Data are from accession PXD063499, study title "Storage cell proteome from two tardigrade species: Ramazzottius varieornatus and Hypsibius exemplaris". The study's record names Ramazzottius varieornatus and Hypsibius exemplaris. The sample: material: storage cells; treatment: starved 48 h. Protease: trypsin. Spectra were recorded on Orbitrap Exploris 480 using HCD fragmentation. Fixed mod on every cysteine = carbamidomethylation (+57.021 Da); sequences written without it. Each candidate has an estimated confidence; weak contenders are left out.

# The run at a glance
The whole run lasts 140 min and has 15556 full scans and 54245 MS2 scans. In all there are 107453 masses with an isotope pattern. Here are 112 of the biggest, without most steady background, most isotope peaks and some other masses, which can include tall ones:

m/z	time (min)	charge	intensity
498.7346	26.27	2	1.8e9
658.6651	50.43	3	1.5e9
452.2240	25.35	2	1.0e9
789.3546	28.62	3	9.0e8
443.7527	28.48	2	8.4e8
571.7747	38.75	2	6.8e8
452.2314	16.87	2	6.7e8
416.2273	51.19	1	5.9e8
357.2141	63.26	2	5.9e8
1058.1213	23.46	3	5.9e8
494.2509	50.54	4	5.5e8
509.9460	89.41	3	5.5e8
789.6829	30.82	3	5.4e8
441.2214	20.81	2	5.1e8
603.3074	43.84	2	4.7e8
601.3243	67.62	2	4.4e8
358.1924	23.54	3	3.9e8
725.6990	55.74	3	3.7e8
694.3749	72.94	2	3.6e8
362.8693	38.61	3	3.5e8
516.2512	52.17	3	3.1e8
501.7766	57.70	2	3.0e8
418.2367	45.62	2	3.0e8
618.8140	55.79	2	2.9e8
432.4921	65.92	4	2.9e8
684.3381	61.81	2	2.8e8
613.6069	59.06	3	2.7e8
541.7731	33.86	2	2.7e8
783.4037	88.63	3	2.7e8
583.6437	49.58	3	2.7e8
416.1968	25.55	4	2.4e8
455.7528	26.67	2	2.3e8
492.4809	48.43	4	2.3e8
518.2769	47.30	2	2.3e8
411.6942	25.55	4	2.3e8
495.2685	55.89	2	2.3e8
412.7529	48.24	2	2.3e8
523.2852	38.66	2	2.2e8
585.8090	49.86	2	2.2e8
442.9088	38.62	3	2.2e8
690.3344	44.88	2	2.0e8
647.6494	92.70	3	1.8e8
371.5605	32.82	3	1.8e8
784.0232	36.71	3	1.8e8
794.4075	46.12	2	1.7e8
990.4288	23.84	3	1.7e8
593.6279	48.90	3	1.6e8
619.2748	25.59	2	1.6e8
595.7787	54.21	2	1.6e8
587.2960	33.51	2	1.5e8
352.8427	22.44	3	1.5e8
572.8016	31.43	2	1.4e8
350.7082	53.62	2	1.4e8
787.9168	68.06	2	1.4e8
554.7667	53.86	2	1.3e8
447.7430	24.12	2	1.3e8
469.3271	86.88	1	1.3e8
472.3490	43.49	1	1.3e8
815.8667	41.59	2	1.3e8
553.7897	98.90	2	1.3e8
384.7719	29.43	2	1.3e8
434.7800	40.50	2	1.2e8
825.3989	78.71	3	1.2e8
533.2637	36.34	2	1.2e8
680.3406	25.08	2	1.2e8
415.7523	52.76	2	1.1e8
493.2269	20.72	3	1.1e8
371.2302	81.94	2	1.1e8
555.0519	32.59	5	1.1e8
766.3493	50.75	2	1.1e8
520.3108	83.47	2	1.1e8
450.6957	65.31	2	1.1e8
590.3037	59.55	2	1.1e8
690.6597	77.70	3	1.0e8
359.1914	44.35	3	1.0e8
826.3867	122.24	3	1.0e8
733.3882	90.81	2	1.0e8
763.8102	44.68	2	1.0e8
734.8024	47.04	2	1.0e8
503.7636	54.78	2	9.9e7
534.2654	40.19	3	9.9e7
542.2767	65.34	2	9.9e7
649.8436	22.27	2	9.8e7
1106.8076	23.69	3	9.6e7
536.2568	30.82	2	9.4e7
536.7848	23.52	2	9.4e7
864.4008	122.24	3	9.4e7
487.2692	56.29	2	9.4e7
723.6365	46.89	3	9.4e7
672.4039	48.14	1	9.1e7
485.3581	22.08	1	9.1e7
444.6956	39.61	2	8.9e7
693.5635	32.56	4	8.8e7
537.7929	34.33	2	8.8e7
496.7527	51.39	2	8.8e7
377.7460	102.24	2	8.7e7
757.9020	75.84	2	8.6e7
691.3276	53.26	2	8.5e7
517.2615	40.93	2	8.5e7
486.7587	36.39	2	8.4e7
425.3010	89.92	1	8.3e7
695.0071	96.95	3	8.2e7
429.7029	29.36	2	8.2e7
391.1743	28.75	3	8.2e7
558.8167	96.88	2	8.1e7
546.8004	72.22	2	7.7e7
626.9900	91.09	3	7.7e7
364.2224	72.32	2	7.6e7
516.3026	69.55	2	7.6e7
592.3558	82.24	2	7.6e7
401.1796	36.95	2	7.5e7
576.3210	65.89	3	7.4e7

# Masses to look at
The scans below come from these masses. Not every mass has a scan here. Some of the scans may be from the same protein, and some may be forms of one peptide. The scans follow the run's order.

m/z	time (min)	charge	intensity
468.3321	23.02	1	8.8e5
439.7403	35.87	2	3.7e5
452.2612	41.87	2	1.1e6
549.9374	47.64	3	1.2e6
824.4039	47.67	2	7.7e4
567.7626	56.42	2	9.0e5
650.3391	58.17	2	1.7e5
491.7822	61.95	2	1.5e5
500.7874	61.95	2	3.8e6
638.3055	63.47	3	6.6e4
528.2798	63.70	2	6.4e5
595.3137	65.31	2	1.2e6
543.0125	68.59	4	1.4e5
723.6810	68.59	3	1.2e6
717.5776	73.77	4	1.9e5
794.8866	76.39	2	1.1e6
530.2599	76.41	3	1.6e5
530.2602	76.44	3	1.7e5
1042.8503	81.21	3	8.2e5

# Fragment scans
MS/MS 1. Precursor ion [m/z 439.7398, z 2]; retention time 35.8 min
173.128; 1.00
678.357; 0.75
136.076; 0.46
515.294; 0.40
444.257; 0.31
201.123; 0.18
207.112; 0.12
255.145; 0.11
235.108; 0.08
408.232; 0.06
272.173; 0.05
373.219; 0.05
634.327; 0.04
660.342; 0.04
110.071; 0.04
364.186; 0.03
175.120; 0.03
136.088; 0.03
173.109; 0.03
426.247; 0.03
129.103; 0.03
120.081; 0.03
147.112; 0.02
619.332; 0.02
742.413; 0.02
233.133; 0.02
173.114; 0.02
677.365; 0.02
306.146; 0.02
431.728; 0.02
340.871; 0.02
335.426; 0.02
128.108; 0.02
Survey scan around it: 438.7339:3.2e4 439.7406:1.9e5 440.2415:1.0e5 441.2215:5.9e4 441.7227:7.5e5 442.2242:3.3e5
Plausible peptides:
#1 SIYAATPR (prob. 0.98)
Source protein: Actin-interacting protein 1 (RvY_04633-1, A0A1D1UVL5)
Fragment assignments: 175.120 -> y1; 272.173 -> y2; 373.219 -> y3; 444.257 -> y4; 515.294 -> y5; 678.357 -> y6; 201.123 -> b2; 364.186 -> b3; 255.145 -> y2-NH3; 426.247 -> y4-H2O; 660.342 -> y6-H2O; 173.128 -> a2; 207.112 -> internal YA-CO; 235.108 -> internal YA; 306.146 -> internal YAA; 136.076 -> imm Y

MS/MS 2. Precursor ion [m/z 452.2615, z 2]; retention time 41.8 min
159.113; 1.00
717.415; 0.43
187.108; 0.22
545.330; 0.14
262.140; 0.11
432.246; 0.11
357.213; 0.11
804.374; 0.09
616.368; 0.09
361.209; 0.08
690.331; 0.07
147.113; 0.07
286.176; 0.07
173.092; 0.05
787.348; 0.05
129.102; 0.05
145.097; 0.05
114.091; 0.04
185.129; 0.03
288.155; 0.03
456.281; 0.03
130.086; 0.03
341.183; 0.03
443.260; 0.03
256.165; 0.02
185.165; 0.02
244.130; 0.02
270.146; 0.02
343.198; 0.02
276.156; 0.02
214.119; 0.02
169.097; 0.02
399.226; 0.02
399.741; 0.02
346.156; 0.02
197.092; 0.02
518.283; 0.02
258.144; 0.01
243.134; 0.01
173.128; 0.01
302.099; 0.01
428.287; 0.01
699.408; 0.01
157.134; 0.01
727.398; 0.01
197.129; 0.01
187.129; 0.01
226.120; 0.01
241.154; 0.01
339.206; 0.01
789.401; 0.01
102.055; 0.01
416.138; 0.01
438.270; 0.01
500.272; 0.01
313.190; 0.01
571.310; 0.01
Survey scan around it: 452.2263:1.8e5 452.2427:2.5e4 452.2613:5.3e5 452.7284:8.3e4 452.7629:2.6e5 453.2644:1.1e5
Plausible peptides:
#1 SVTALAVDK (prob. 0.99)
Source protein: Actin-interacting protein 1 (RvY_04633-1, A0A1D1UVL5)
Fragment assignments: 147.113 -> y1; 262.140 -> y2; 361.209 -> y3; 432.246 -> y4; 545.330 -> y5; 616.368 -> y6; 717.415 -> y7; 187.108 -> b2; 288.155 -> b3; 129.102 -> y1-H2O; 130.086 -> y1-NH3; 244.130 -> y2-H2O; 343.198 -> y3-H2O; 699.408 -> y7-H2O; 399.741 -> y8-H2O++; 169.097 -> b2-H2O; 270.146 -> b3-H2O; 341.183 -> b4-H2O; 159.113 -> a2; 443.260 -> precursor-H2O++; 145.097 -> internal TA-CO; 157.134 -> internal AL-CO; 173.092 -> internal TA; 185.129 -> internal AL; 256.165 -> internal ALA; 286.176 -> internal TAL; 357.213 -> internal TALA; 399.226 -> internal LAVD

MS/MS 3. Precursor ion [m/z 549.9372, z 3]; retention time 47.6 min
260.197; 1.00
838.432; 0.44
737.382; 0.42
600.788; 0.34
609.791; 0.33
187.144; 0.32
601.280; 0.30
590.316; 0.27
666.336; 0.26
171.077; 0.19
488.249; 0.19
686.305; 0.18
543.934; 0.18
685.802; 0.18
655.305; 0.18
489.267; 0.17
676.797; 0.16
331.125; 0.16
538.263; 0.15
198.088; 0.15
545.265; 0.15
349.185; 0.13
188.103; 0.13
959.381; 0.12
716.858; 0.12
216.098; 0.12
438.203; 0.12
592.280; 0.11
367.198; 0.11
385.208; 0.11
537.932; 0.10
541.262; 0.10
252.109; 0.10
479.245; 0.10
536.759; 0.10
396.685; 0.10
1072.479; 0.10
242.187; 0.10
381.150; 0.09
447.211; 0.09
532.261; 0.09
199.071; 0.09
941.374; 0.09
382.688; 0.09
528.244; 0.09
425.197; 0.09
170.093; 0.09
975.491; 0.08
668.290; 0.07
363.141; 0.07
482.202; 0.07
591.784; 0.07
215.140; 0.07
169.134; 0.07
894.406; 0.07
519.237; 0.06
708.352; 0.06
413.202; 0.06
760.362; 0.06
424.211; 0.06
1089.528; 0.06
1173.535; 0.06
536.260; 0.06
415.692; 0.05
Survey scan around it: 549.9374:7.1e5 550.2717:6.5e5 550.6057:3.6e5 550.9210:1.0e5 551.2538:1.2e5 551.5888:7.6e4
Plausible peptides:
#1 QSTIENHTFTGGDLK (prob. 0.99)
Source protein: Actin-interacting protein 1 (RvY_04633-1, A0A1D1UVL5)
Fragment assignments: 260.197 -> y2; 489.267 -> y5; 590.316 -> y6; 737.382 -> y7; 838.432 -> y8; 975.491 -> y9; 488.249 -> y9++; 1089.528 -> y10; 545.265 -> y10++; 609.791 -> y11++; 666.336 -> y12++; 716.858 -> y13++; 216.098 -> b2; 242.187 -> y2-H2O; 479.245 -> y9-H2O++; 536.260 -> y10-H2O++; 536.759 -> y10-NH3++; 600.788 -> y11-H2O++; 601.280 -> y11-NH3++; 708.352 -> y13-NH3++; 198.088 -> b2-H2O; 199.071 -> b2-NH3; 413.202 -> b4-NH3; 541.262 -> b5-H2O; 655.305 -> b6-H2O; 396.685 -> b7-H2O++; 447.211 -> b8-H2O++; 685.802 -> b13-H2O++; 188.103 -> a2; 543.934 -> precursor-H2O+++; 187.144 -> internal TI-CO; 215.140 -> internal TI; 252.109 -> internal NH; 331.125 -> internal TGGD; 363.141 -> internal ENH-H2O; 381.150 -> internal ENH; 482.202 -> internal ENHT; 686.305 -> b13-H2O++ iso1

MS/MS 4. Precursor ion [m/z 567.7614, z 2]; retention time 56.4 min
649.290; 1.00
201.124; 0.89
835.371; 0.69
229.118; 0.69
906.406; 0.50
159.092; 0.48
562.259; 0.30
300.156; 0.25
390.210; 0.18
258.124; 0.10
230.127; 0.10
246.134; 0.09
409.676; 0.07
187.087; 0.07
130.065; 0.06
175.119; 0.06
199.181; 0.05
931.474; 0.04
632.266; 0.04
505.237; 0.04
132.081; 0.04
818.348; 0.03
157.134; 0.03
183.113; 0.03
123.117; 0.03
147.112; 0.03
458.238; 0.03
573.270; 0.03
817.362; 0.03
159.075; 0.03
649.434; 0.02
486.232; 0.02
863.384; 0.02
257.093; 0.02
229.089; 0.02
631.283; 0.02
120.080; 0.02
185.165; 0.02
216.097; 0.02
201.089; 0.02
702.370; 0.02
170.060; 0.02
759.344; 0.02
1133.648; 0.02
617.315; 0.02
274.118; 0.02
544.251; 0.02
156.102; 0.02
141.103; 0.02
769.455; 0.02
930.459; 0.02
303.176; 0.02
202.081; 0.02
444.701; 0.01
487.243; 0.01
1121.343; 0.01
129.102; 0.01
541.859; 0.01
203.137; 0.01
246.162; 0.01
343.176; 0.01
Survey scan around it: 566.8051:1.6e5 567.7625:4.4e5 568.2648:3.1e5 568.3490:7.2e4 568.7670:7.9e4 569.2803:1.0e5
Plausible peptides:
#1 DLAWSGDSQR (prob. 0.99)
Source protein: Actin-interacting protein 1 (RvY_04633-1, A0A1D1UVL5)
Fragment assignments: 175.119 -> y1; 303.176 -> y2; 390.210 -> y3; 505.237 -> y4; 562.259 -> y5; 649.290 -> y6; 835.371 -> y7; 906.406 -> y8; 229.118 -> b2; 300.156 -> b3; 486.232 -> b4; 573.270 -> b5; 544.251 -> y5-H2O; 631.283 -> y6-H2O; 632.266 -> y6-NH3; 817.362 -> y7-H2O; 818.348 -> y7-NH3; 409.676 -> y7-NH3++; 444.701 -> y8-H2O++; 201.124 -> a2; 458.238 -> a4; 216.097 -> internal SQ; 230.127 -> internal AW-CO; 258.124 -> internal AW; 274.118 -> internal WS; 159.092 -> imm W

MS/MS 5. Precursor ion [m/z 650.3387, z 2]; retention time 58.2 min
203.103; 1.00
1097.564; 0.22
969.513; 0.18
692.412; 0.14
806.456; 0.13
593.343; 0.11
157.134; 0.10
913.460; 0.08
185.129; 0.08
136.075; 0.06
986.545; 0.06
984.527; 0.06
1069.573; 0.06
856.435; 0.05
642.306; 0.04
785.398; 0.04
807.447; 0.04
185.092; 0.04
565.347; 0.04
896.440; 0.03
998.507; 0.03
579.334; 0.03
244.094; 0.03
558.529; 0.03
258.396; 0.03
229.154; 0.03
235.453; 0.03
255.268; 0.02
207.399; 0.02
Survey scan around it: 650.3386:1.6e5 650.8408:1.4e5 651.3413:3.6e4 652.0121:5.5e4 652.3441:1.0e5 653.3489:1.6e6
Plausible peptides:
#1 IASALHVNYQPS (prob. 0.99)
Source protein: Actin-interacting protein 1 (RvY_04633-1, A0A1D1UVL5)
Fragment assignments: 203.103 -> y2; 185.129 -> b2; 593.343 -> b6; 692.412 -> b7; 806.456 -> b8; 969.513 -> b9; 1097.564 -> b10; 185.092 -> y2-H2O; 157.134 -> a2; 565.347 -> a6; 136.075 -> imm Y

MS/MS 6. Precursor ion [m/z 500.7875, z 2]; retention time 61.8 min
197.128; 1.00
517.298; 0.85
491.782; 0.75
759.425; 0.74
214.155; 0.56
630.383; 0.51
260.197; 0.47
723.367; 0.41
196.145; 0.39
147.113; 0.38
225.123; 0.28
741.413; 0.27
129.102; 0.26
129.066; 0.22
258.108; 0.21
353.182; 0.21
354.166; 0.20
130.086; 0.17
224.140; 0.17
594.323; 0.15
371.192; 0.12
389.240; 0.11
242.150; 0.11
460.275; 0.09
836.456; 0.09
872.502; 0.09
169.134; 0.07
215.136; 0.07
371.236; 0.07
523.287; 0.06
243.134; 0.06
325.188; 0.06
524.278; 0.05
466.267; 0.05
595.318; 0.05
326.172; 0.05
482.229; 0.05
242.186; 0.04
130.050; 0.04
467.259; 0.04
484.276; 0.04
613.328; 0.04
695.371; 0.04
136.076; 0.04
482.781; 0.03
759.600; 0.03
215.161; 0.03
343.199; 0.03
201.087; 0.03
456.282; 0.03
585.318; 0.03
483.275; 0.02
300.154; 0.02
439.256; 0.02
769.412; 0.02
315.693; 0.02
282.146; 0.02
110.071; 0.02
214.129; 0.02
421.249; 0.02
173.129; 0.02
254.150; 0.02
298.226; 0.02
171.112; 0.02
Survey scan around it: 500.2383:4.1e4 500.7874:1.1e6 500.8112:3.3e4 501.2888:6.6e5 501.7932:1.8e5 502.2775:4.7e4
Plausible peptides:
#1 QIELGAELK (prob. 0.99)
Source protein: Actin-interacting protein 1 (RvY_04633-1, A0A1D1UVL5)
Fragment assignments: 147.113 -> y1; 260.197 -> y2; 389.240 -> y3; 460.275 -> y4; 517.298 -> y5; 630.383 -> y6; 315.693 -> y6++; 759.425 -> y7; 872.502 -> y8; 242.150 -> b2; 371.192 -> b3; 484.276 -> b4; 129.102 -> y1-H2O; 130.086 -> y1-NH3; 242.186 -> y2-H2O; 741.413 -> y7-H2O; 224.140 -> b2-H2O; 225.123 -> b2-NH3; 353.182 -> b3-H2O; 354.166 -> b3-NH3; 466.267 -> b4-H2O; 523.287 -> b5-H2O; 594.323 -> b6-H2O; 723.367 -> b7-H2O; 836.456 -> b8-H2O; 214.155 -> a2; 343.199 -> a3; 456.282 -> a4; 491.782 -> precursor-H2O++; 129.066 -> internal GA; 171.112 -> internal LG; 201.087 -> internal AE; 243.134 -> internal IE; 258.108 -> internal GAE; 282.146 -> internal ELG-H2O; 300.154 -> internal ELG; 215.161 -> a2 iso1

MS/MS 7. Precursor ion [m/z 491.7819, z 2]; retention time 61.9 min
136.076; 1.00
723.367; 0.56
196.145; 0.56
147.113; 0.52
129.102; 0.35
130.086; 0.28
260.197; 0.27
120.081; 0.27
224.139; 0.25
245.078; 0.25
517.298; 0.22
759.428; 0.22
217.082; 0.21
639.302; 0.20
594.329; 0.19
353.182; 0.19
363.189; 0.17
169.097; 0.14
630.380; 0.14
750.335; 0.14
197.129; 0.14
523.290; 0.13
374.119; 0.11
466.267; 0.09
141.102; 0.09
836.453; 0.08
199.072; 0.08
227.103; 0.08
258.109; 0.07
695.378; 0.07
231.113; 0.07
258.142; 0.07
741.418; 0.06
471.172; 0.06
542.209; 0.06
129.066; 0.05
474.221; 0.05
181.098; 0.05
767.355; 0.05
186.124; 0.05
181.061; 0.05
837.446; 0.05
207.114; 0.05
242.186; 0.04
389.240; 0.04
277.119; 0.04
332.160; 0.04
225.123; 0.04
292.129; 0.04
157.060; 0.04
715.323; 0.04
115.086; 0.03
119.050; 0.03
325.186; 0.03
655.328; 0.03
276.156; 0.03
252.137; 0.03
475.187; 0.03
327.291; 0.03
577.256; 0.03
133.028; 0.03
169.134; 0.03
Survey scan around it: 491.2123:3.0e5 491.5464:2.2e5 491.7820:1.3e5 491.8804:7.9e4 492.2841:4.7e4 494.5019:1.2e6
Plausible peptides:
#1 QIE[Dehydrated]LGAELK (prob. 0.25)
Source protein: Actin-interacting protein 1 (RvY_04633-1, A0A1D1UVL5), if the peptide is right
Fragment assignments: 147.113 -> y1; 260.197 -> y2; 389.240 -> y3; 517.298 -> y5; 630.380 -> y6; 741.418 -> y7; 353.182 -> b3; 466.267 -> b4; 523.290 -> b5; 594.329 -> b6; 723.367 -> b7; 836.453 -> b8; 129.102 -> y1-H2O; 130.086 -> y1-NH3; 242.186 -> y2-H2O; 224.139 -> b2-H2O; 225.123 -> b2-NH3; 325.186 -> a3; 695.378 -> a7; 258.109 -> internal GAE

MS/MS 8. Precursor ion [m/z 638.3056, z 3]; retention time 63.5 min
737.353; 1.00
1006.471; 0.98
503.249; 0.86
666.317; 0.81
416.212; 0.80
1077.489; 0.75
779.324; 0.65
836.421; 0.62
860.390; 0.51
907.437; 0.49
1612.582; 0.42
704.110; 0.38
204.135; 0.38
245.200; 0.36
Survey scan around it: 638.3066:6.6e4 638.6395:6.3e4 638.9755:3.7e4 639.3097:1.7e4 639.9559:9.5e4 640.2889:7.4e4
Plausible peptides:
#1 [Gln->pyro-Glu]-QELSHGGSVQAVAYSPDGK (prob. 0.90)
Source protein: Actin-interacting protein 1 (RvY_04633-1, A0A1D1UVL5)
Fragment assignments: 204.135 -> y2; 416.212 -> y4; 503.249 -> y5; 666.317 -> y6; 737.353 -> y7; 836.421 -> y8; 907.437 -> y9; 779.324 -> b8; 1006.471 -> b10; 1077.489 -> b11; 860.390 -> b9-H2O

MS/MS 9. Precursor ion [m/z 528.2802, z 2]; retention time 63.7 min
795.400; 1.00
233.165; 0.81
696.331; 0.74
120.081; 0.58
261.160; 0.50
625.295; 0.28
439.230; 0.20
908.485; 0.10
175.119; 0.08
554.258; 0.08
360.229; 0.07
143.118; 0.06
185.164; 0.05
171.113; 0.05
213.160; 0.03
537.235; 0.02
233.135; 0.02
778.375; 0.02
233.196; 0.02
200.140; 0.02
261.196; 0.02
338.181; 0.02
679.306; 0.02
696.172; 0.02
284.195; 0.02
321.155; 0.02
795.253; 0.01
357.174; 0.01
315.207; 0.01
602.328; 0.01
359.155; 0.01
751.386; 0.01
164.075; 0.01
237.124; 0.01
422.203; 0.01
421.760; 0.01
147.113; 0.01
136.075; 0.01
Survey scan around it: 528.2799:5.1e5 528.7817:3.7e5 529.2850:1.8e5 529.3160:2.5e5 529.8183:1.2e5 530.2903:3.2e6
Plausible peptides:
#1 FLVAADTYR (prob. 0.99)
Source protein: Actin-interacting protein 1 (RvY_04633-1, A0A1D1UVL5)
Fragment assignments: 175.119 -> y1; 338.181 -> y2; 439.230 -> y3; 554.258 -> y4; 625.295 -> y5; 696.331 -> y6; 795.400 -> y7; 908.485 -> y8; 261.160 -> b2; 360.229 -> b3; 321.155 -> y2-NH3; 422.203 -> y3-NH3; 537.235 -> y4-NH3; 679.306 -> y6-NH3; 778.375 -> y7-NH3; 233.165 -> a2; 143.118 -> internal VA-CO; 171.113 -> internal VA; 185.164 -> internal LV-CO; 213.160 -> internal LV; 284.195 -> internal LVA; 357.174 -> internal VAAD; 359.155 -> internal AADT; 120.081 -> imm F; 136.075 -> imm Y

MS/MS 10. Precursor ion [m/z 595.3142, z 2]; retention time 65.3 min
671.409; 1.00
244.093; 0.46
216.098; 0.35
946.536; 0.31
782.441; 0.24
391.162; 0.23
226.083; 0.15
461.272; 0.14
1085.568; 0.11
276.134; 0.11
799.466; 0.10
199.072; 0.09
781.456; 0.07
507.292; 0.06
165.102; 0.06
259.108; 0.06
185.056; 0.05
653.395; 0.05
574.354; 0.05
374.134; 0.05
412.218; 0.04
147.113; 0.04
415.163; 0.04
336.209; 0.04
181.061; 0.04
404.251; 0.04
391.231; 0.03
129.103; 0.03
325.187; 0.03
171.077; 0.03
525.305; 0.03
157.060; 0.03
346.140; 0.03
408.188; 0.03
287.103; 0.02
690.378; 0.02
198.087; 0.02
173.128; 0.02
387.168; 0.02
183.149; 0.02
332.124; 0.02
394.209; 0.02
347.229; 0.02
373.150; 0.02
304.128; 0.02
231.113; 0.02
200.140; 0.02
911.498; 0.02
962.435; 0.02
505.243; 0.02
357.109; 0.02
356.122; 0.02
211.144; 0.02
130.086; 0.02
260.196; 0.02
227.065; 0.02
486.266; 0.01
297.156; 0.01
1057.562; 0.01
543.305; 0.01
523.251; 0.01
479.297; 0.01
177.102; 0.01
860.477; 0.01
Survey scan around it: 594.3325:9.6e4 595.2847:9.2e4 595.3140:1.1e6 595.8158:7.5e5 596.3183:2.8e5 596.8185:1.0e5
Plausible peptides:
#1 NEFQPLGGSIK (prob. 0.99)
Source protein: Actin-interacting protein 1 (RvY_04633-1, A0A1D1UVL5)
Fragment assignments: 147.113 -> y1; 260.196 -> y2; 347.229 -> y3; 404.251 -> y4; 461.272 -> y5; 574.354 -> y6; 671.409 -> y7; 336.209 -> y7++; 799.466 -> y8; 946.536 -> y9; 244.093 -> b2; 391.162 -> b3; 129.103 -> y1-H2O; 130.086 -> y1-NH3; 653.395 -> y7-H2O; 781.456 -> y8-H2O; 782.441 -> y8-NH3; 391.231 -> y8-H2O++; 1057.562 -> y10-H2O; 226.083 -> b2-H2O; 227.065 -> b2-NH3; 373.150 -> b3-H2O; 374.134 -> b3-NH3; 216.098 -> a2; 183.149 -> internal PL-CO; 211.144 -> internal PL; 276.134 -> internal FQ; 325.187 -> internal PLGG; 412.218 -> internal PLGGS; 525.305 -> internal PLGGSI

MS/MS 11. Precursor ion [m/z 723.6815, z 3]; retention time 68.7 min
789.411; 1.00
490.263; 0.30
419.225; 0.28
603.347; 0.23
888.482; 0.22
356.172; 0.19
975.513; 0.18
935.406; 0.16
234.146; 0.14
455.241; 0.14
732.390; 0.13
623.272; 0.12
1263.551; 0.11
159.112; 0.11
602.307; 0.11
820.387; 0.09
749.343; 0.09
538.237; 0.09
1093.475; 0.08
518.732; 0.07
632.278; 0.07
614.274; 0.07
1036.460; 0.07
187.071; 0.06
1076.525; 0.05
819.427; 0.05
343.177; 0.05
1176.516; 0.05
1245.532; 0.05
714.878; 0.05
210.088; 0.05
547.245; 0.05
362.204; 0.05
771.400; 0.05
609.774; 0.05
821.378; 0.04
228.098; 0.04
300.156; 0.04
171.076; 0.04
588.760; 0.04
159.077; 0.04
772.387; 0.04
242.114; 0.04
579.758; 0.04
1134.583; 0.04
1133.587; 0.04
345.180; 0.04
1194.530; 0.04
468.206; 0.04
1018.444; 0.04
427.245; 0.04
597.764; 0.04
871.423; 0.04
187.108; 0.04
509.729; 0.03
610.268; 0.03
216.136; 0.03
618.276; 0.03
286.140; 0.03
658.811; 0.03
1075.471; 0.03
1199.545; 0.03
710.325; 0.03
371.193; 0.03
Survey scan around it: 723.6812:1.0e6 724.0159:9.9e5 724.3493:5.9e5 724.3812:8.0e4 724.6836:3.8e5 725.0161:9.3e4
Plausible peptides:
#1 FAHVFM[Oxidation]ADTGTSVGEIAGQSK (prob. 0.99)
Source protein: Actin-interacting protein 1 (RvY_04633-1, A0A1D1UVL5)
Fragment assignments: 234.146 -> y2; 362.204 -> y3; 419.225 -> y4; 490.263 -> y5; 603.347 -> y6; 732.390 -> y7; 789.411 -> y8; 888.482 -> y9; 975.513 -> y10; 1133.587 -> y12; 356.172 -> b3; 455.241 -> b4; 602.307 -> b5; 749.343 -> b6; 820.387 -> b7; 935.406 -> b8; 468.206 -> b8++; 1036.460 -> b9; 518.732 -> b9++; 1093.475 -> b10; 547.245 -> b10++; 1194.530 -> b11; 597.764 -> b11++; 216.136 -> y2-H2O; 345.180 -> y3-NH3; 771.400 -> y8-H2O; 772.387 -> y8-NH3; 1018.444 -> b9-H2O; 509.729 -> b9-H2O++; 1075.471 -> b10-H2O; 538.237 -> b10-H2O++; 1176.516 -> b11-H2O; 588.760 -> b11-H2O++; 1263.551 -> b12-H2O; 632.278 -> b12-H2O++; 710.325 -> b14-H2O++; 427.245 -> a4; 159.077 -> internal TG; 159.112 -> internal SV-CO; 187.071 -> internal AD; 187.108 -> internal SV; 286.140 -> internal VGE; 300.156 -> internal GEI; 371.193 -> internal GEIA; 1134.583 -> y12 iso1

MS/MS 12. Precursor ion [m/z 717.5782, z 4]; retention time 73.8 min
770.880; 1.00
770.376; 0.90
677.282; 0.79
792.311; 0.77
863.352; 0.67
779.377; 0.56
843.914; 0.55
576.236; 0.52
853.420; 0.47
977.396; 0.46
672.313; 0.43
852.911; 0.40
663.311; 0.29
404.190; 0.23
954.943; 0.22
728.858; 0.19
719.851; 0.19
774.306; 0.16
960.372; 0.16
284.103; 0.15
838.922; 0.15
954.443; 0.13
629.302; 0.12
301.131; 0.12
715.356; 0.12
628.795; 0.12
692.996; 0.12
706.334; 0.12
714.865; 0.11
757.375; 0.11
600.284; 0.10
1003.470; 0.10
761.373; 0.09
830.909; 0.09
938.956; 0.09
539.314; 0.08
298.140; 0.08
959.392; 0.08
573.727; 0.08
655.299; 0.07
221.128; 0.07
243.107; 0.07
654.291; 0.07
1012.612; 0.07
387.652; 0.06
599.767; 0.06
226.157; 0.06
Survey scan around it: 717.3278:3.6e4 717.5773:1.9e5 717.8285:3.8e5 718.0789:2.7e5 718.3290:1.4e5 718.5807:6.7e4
Plausible peptides:
#1 KPAEIYTGSHDGSITFWNADTGDNDR (prob. 0.99)
Source protein: Actin-interacting protein 1 (RvY_04633-1, A0A1D1UVL5)
Fragment assignments: 404.190 -> y3; 576.236 -> y5; 677.282 -> y6; 792.311 -> y7; 863.352 -> y8; 977.396 -> y9; 226.157 -> b2; 539.314 -> b5; 600.284 -> b11++; 628.795 -> b12++; 672.313 -> b13++; 728.858 -> b14++; 779.377 -> b15++; 852.911 -> b16++; 774.306 -> y7-H2O; 387.652 -> y7-H2O++; 959.392 -> y9-H2O; 960.372 -> y9-NH3; 573.727 -> y10-NH3++; 663.311 -> b13-H2O++; 719.851 -> b14-H2O++; 770.376 -> b15-H2O++; 770.880 -> b15-NH3++; 843.914 -> b16-H2O++; 298.140 -> internal PAE; 301.131 -> internal WN; 629.302 -> b12++ iso1; 853.420 -> b16++ iso1

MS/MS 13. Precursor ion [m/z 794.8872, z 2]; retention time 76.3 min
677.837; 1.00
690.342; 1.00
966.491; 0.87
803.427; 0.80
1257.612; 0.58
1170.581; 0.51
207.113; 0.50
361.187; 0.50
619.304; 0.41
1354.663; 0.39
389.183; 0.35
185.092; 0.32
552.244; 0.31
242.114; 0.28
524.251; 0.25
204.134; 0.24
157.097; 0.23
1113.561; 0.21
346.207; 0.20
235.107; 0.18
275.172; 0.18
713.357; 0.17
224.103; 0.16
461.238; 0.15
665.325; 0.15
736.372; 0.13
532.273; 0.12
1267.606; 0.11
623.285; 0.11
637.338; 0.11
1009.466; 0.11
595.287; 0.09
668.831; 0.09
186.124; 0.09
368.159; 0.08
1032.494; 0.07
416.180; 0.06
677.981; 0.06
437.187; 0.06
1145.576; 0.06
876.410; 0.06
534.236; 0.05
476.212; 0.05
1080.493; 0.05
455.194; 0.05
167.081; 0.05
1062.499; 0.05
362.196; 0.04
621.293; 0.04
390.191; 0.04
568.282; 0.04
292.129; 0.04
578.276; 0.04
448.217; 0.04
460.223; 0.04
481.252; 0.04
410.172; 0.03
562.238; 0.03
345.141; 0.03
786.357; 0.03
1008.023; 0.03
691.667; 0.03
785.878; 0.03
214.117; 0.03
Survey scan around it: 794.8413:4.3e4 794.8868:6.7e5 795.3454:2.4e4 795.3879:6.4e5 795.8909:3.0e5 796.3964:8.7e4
Plausible peptides:
#1 YAPSGFYIASADAAGK (prob. 0.99)
Source protein: Actin-interacting protein 1 (RvY_04633-1, A0A1D1UVL5)
Fragment assignments: 204.134 -> y2; 275.172 -> y3; 346.207 -> y4; 461.238 -> y5; 532.273 -> y6; 619.304 -> y7; 690.342 -> y8; 803.427 -> y9; 966.491 -> y10; 1113.561 -> y11; 1170.581 -> y12; 1257.612 -> y13; 1354.663 -> y14; 677.837 -> y14++; 713.357 -> y15++; 235.107 -> b2; 476.212 -> b5; 623.285 -> b6; 786.357 -> b7; 186.124 -> y2-H2O; 668.831 -> y14-H2O++; 207.113 -> a2; 448.217 -> a5; 595.287 -> a6; 785.878 -> precursor-H2O++; 157.097 -> internal PS-CO; 167.081 -> internal PS-H2O; 185.092 -> internal PS; 224.103 -> internal PSG-H2O; 242.114 -> internal PSG; 292.129 -> internal SGF; 345.141 -> internal ASAD; 368.159 -> internal GFY; 389.183 -> internal PSGF; 455.194 -> internal SGFY; 552.244 -> internal PSGFY

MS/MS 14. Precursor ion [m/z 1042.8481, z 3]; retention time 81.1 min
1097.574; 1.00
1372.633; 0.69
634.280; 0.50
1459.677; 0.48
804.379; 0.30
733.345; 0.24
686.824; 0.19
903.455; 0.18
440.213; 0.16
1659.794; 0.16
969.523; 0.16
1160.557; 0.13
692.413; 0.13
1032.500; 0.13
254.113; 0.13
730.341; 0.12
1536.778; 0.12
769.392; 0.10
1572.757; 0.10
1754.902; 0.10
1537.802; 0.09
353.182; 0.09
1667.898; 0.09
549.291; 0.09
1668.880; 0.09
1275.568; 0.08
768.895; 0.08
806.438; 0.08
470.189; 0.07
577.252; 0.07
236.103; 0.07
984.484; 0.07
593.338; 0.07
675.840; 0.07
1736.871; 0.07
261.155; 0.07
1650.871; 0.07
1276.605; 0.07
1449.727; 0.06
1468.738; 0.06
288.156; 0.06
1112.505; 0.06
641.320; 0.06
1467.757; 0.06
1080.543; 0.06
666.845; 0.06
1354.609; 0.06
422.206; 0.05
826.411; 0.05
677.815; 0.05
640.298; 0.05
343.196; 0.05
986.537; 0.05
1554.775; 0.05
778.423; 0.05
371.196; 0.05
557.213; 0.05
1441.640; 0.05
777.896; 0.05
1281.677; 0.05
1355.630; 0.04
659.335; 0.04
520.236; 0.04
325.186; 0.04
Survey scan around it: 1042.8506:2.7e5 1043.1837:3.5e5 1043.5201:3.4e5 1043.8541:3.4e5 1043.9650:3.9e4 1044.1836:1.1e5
Compared with scan 5, this peptide measures about 1826.86 Da heavier. Recurring here: scan 5's b6, b7, b8, b9 and b10.
Plausible peptides:
#1 IASALHVNYQPSSVSISPDGAEVAVGGSGDNK (prob. 0.99)
Source protein: Actin-interacting protein 1 (RvY_04633-1, A0A1D1UVL5)
Fragment assignments: 261.155 -> y2; 520.236 -> y5; 577.252 -> y6; 634.280 -> y7; 733.345 -> y8; 804.379 -> y9; 903.455 -> y10; 1032.500 -> y11; 1160.557 -> y13; 1275.568 -> y14; 1372.633 -> y15; 686.824 -> y15++; 1459.677 -> y16; 730.341 -> y16++; 1572.757 -> y17; 1659.794 -> y18; 343.196 -> b4; 593.338 -> b6; 692.413 -> b7; 806.438 -> b8; 969.523 -> b9; 1097.574 -> b10; 549.291 -> b10++; 1281.677 -> b12; 1467.757 -> b14; 1554.775 -> b15; 777.896 -> b15++; 1667.898 -> b16; 1754.902 -> b17; 1354.609 -> y15-H2O; 1355.630 -> y15-NH3; 677.815 -> y15-H2O++; 1441.640 -> y16-H2O; 325.186 -> b4-H2O; 1080.543 -> b10-NH3; 675.840 -> b13-H2O++; 1449.727 -> b14-H2O; 1536.778 -> b15-H2O; 768.895 -> b15-H2O++; 769.392 -> b15-NH3++; 1650.871 -> b16-NH3; 1736.871 -> b17-H2O; 288.156 -> internal SIS; 470.189 -> internal PDGAE

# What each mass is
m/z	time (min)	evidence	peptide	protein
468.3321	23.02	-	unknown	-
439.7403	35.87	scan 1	SIYAATPR	Actin-interacting protein 1 (A0A1D1UVL5)
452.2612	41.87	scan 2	SVTALAVDK	Actin-interacting protein 1 (A0A1D1UVL5)
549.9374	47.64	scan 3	QSTIENHTFTGGDLK	Actin-interacting protein 1 (A0A1D1UVL5)
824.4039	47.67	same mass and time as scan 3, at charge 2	QSTIENHTFTGGDLK	Actin-interacting protein 1 (A0A1D1UVL5)
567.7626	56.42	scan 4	DLAWSGDSQR	Actin-interacting protein 1 (A0A1D1UVL5)
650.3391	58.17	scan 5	IASALHVNYQPS	Actin-interacting protein 1 (A0A1D1UVL5)
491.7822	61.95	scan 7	QIE[Dehydrated]LGAELK (only a guess)	Actin-interacting protein 1 (A0A1D1UVL5), if the peptide is right
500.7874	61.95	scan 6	QIELGAELK	Actin-interacting protein 1 (A0A1D1UVL5)
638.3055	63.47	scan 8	[Gln->pyro-Glu]-QELSHGGSVQAVAYSPDGK	Actin-interacting protein 1 (A0A1D1UVL5)
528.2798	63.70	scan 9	FLVAADTYR	Actin-interacting protein 1 (A0A1D1UVL5)
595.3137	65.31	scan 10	NEFQPLGGSIK	Actin-interacting protein 1 (A0A1D1UVL5)
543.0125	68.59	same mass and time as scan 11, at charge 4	FAHVFM[Oxidation]ADTGTSVGEIAGQSK	Actin-interacting protein 1 (A0A1D1UVL5)
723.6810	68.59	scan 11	FAHVFM[Oxidation]ADTGTSVGEIAGQSK	Actin-interacting protein 1 (A0A1D1UVL5)
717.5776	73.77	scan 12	KPAEIYTGSHDGSITFWNADTGDNDR	Actin-interacting protein 1 (A0A1D1UVL5)
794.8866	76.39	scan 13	YAPSGFYIASADAAGK	Actin-interacting protein 1 (A0A1D1UVL5)
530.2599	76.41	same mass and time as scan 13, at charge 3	YAPSGFYIASADAAGK	Actin-interacting protein 1 (A0A1D1UVL5)
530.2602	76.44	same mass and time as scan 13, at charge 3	YAPSGFYIASADAAGK	Actin-interacting protein 1 (A0A1D1UVL5)
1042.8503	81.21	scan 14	IASALHVNYQPSSVSISPDGAEVAVGGSGDNK	Actin-interacting protein 1 (A0A1D1UVL5)

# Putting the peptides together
- Scans 1, 2, 3, 4, 5, 6, 8, 9, 10, 11, 12, 13 and 14: 13 peptides of Actin-interacting protein 1 (RvY_04633-1, A0A1D1UVL5). These scans cover residues 7-14, 66-81, 96-116, 127-147, 224-232, 323-331, 334-359, 397-411, 443-474 and 490-517 of its 613 residues. Scan 7 may belong here too.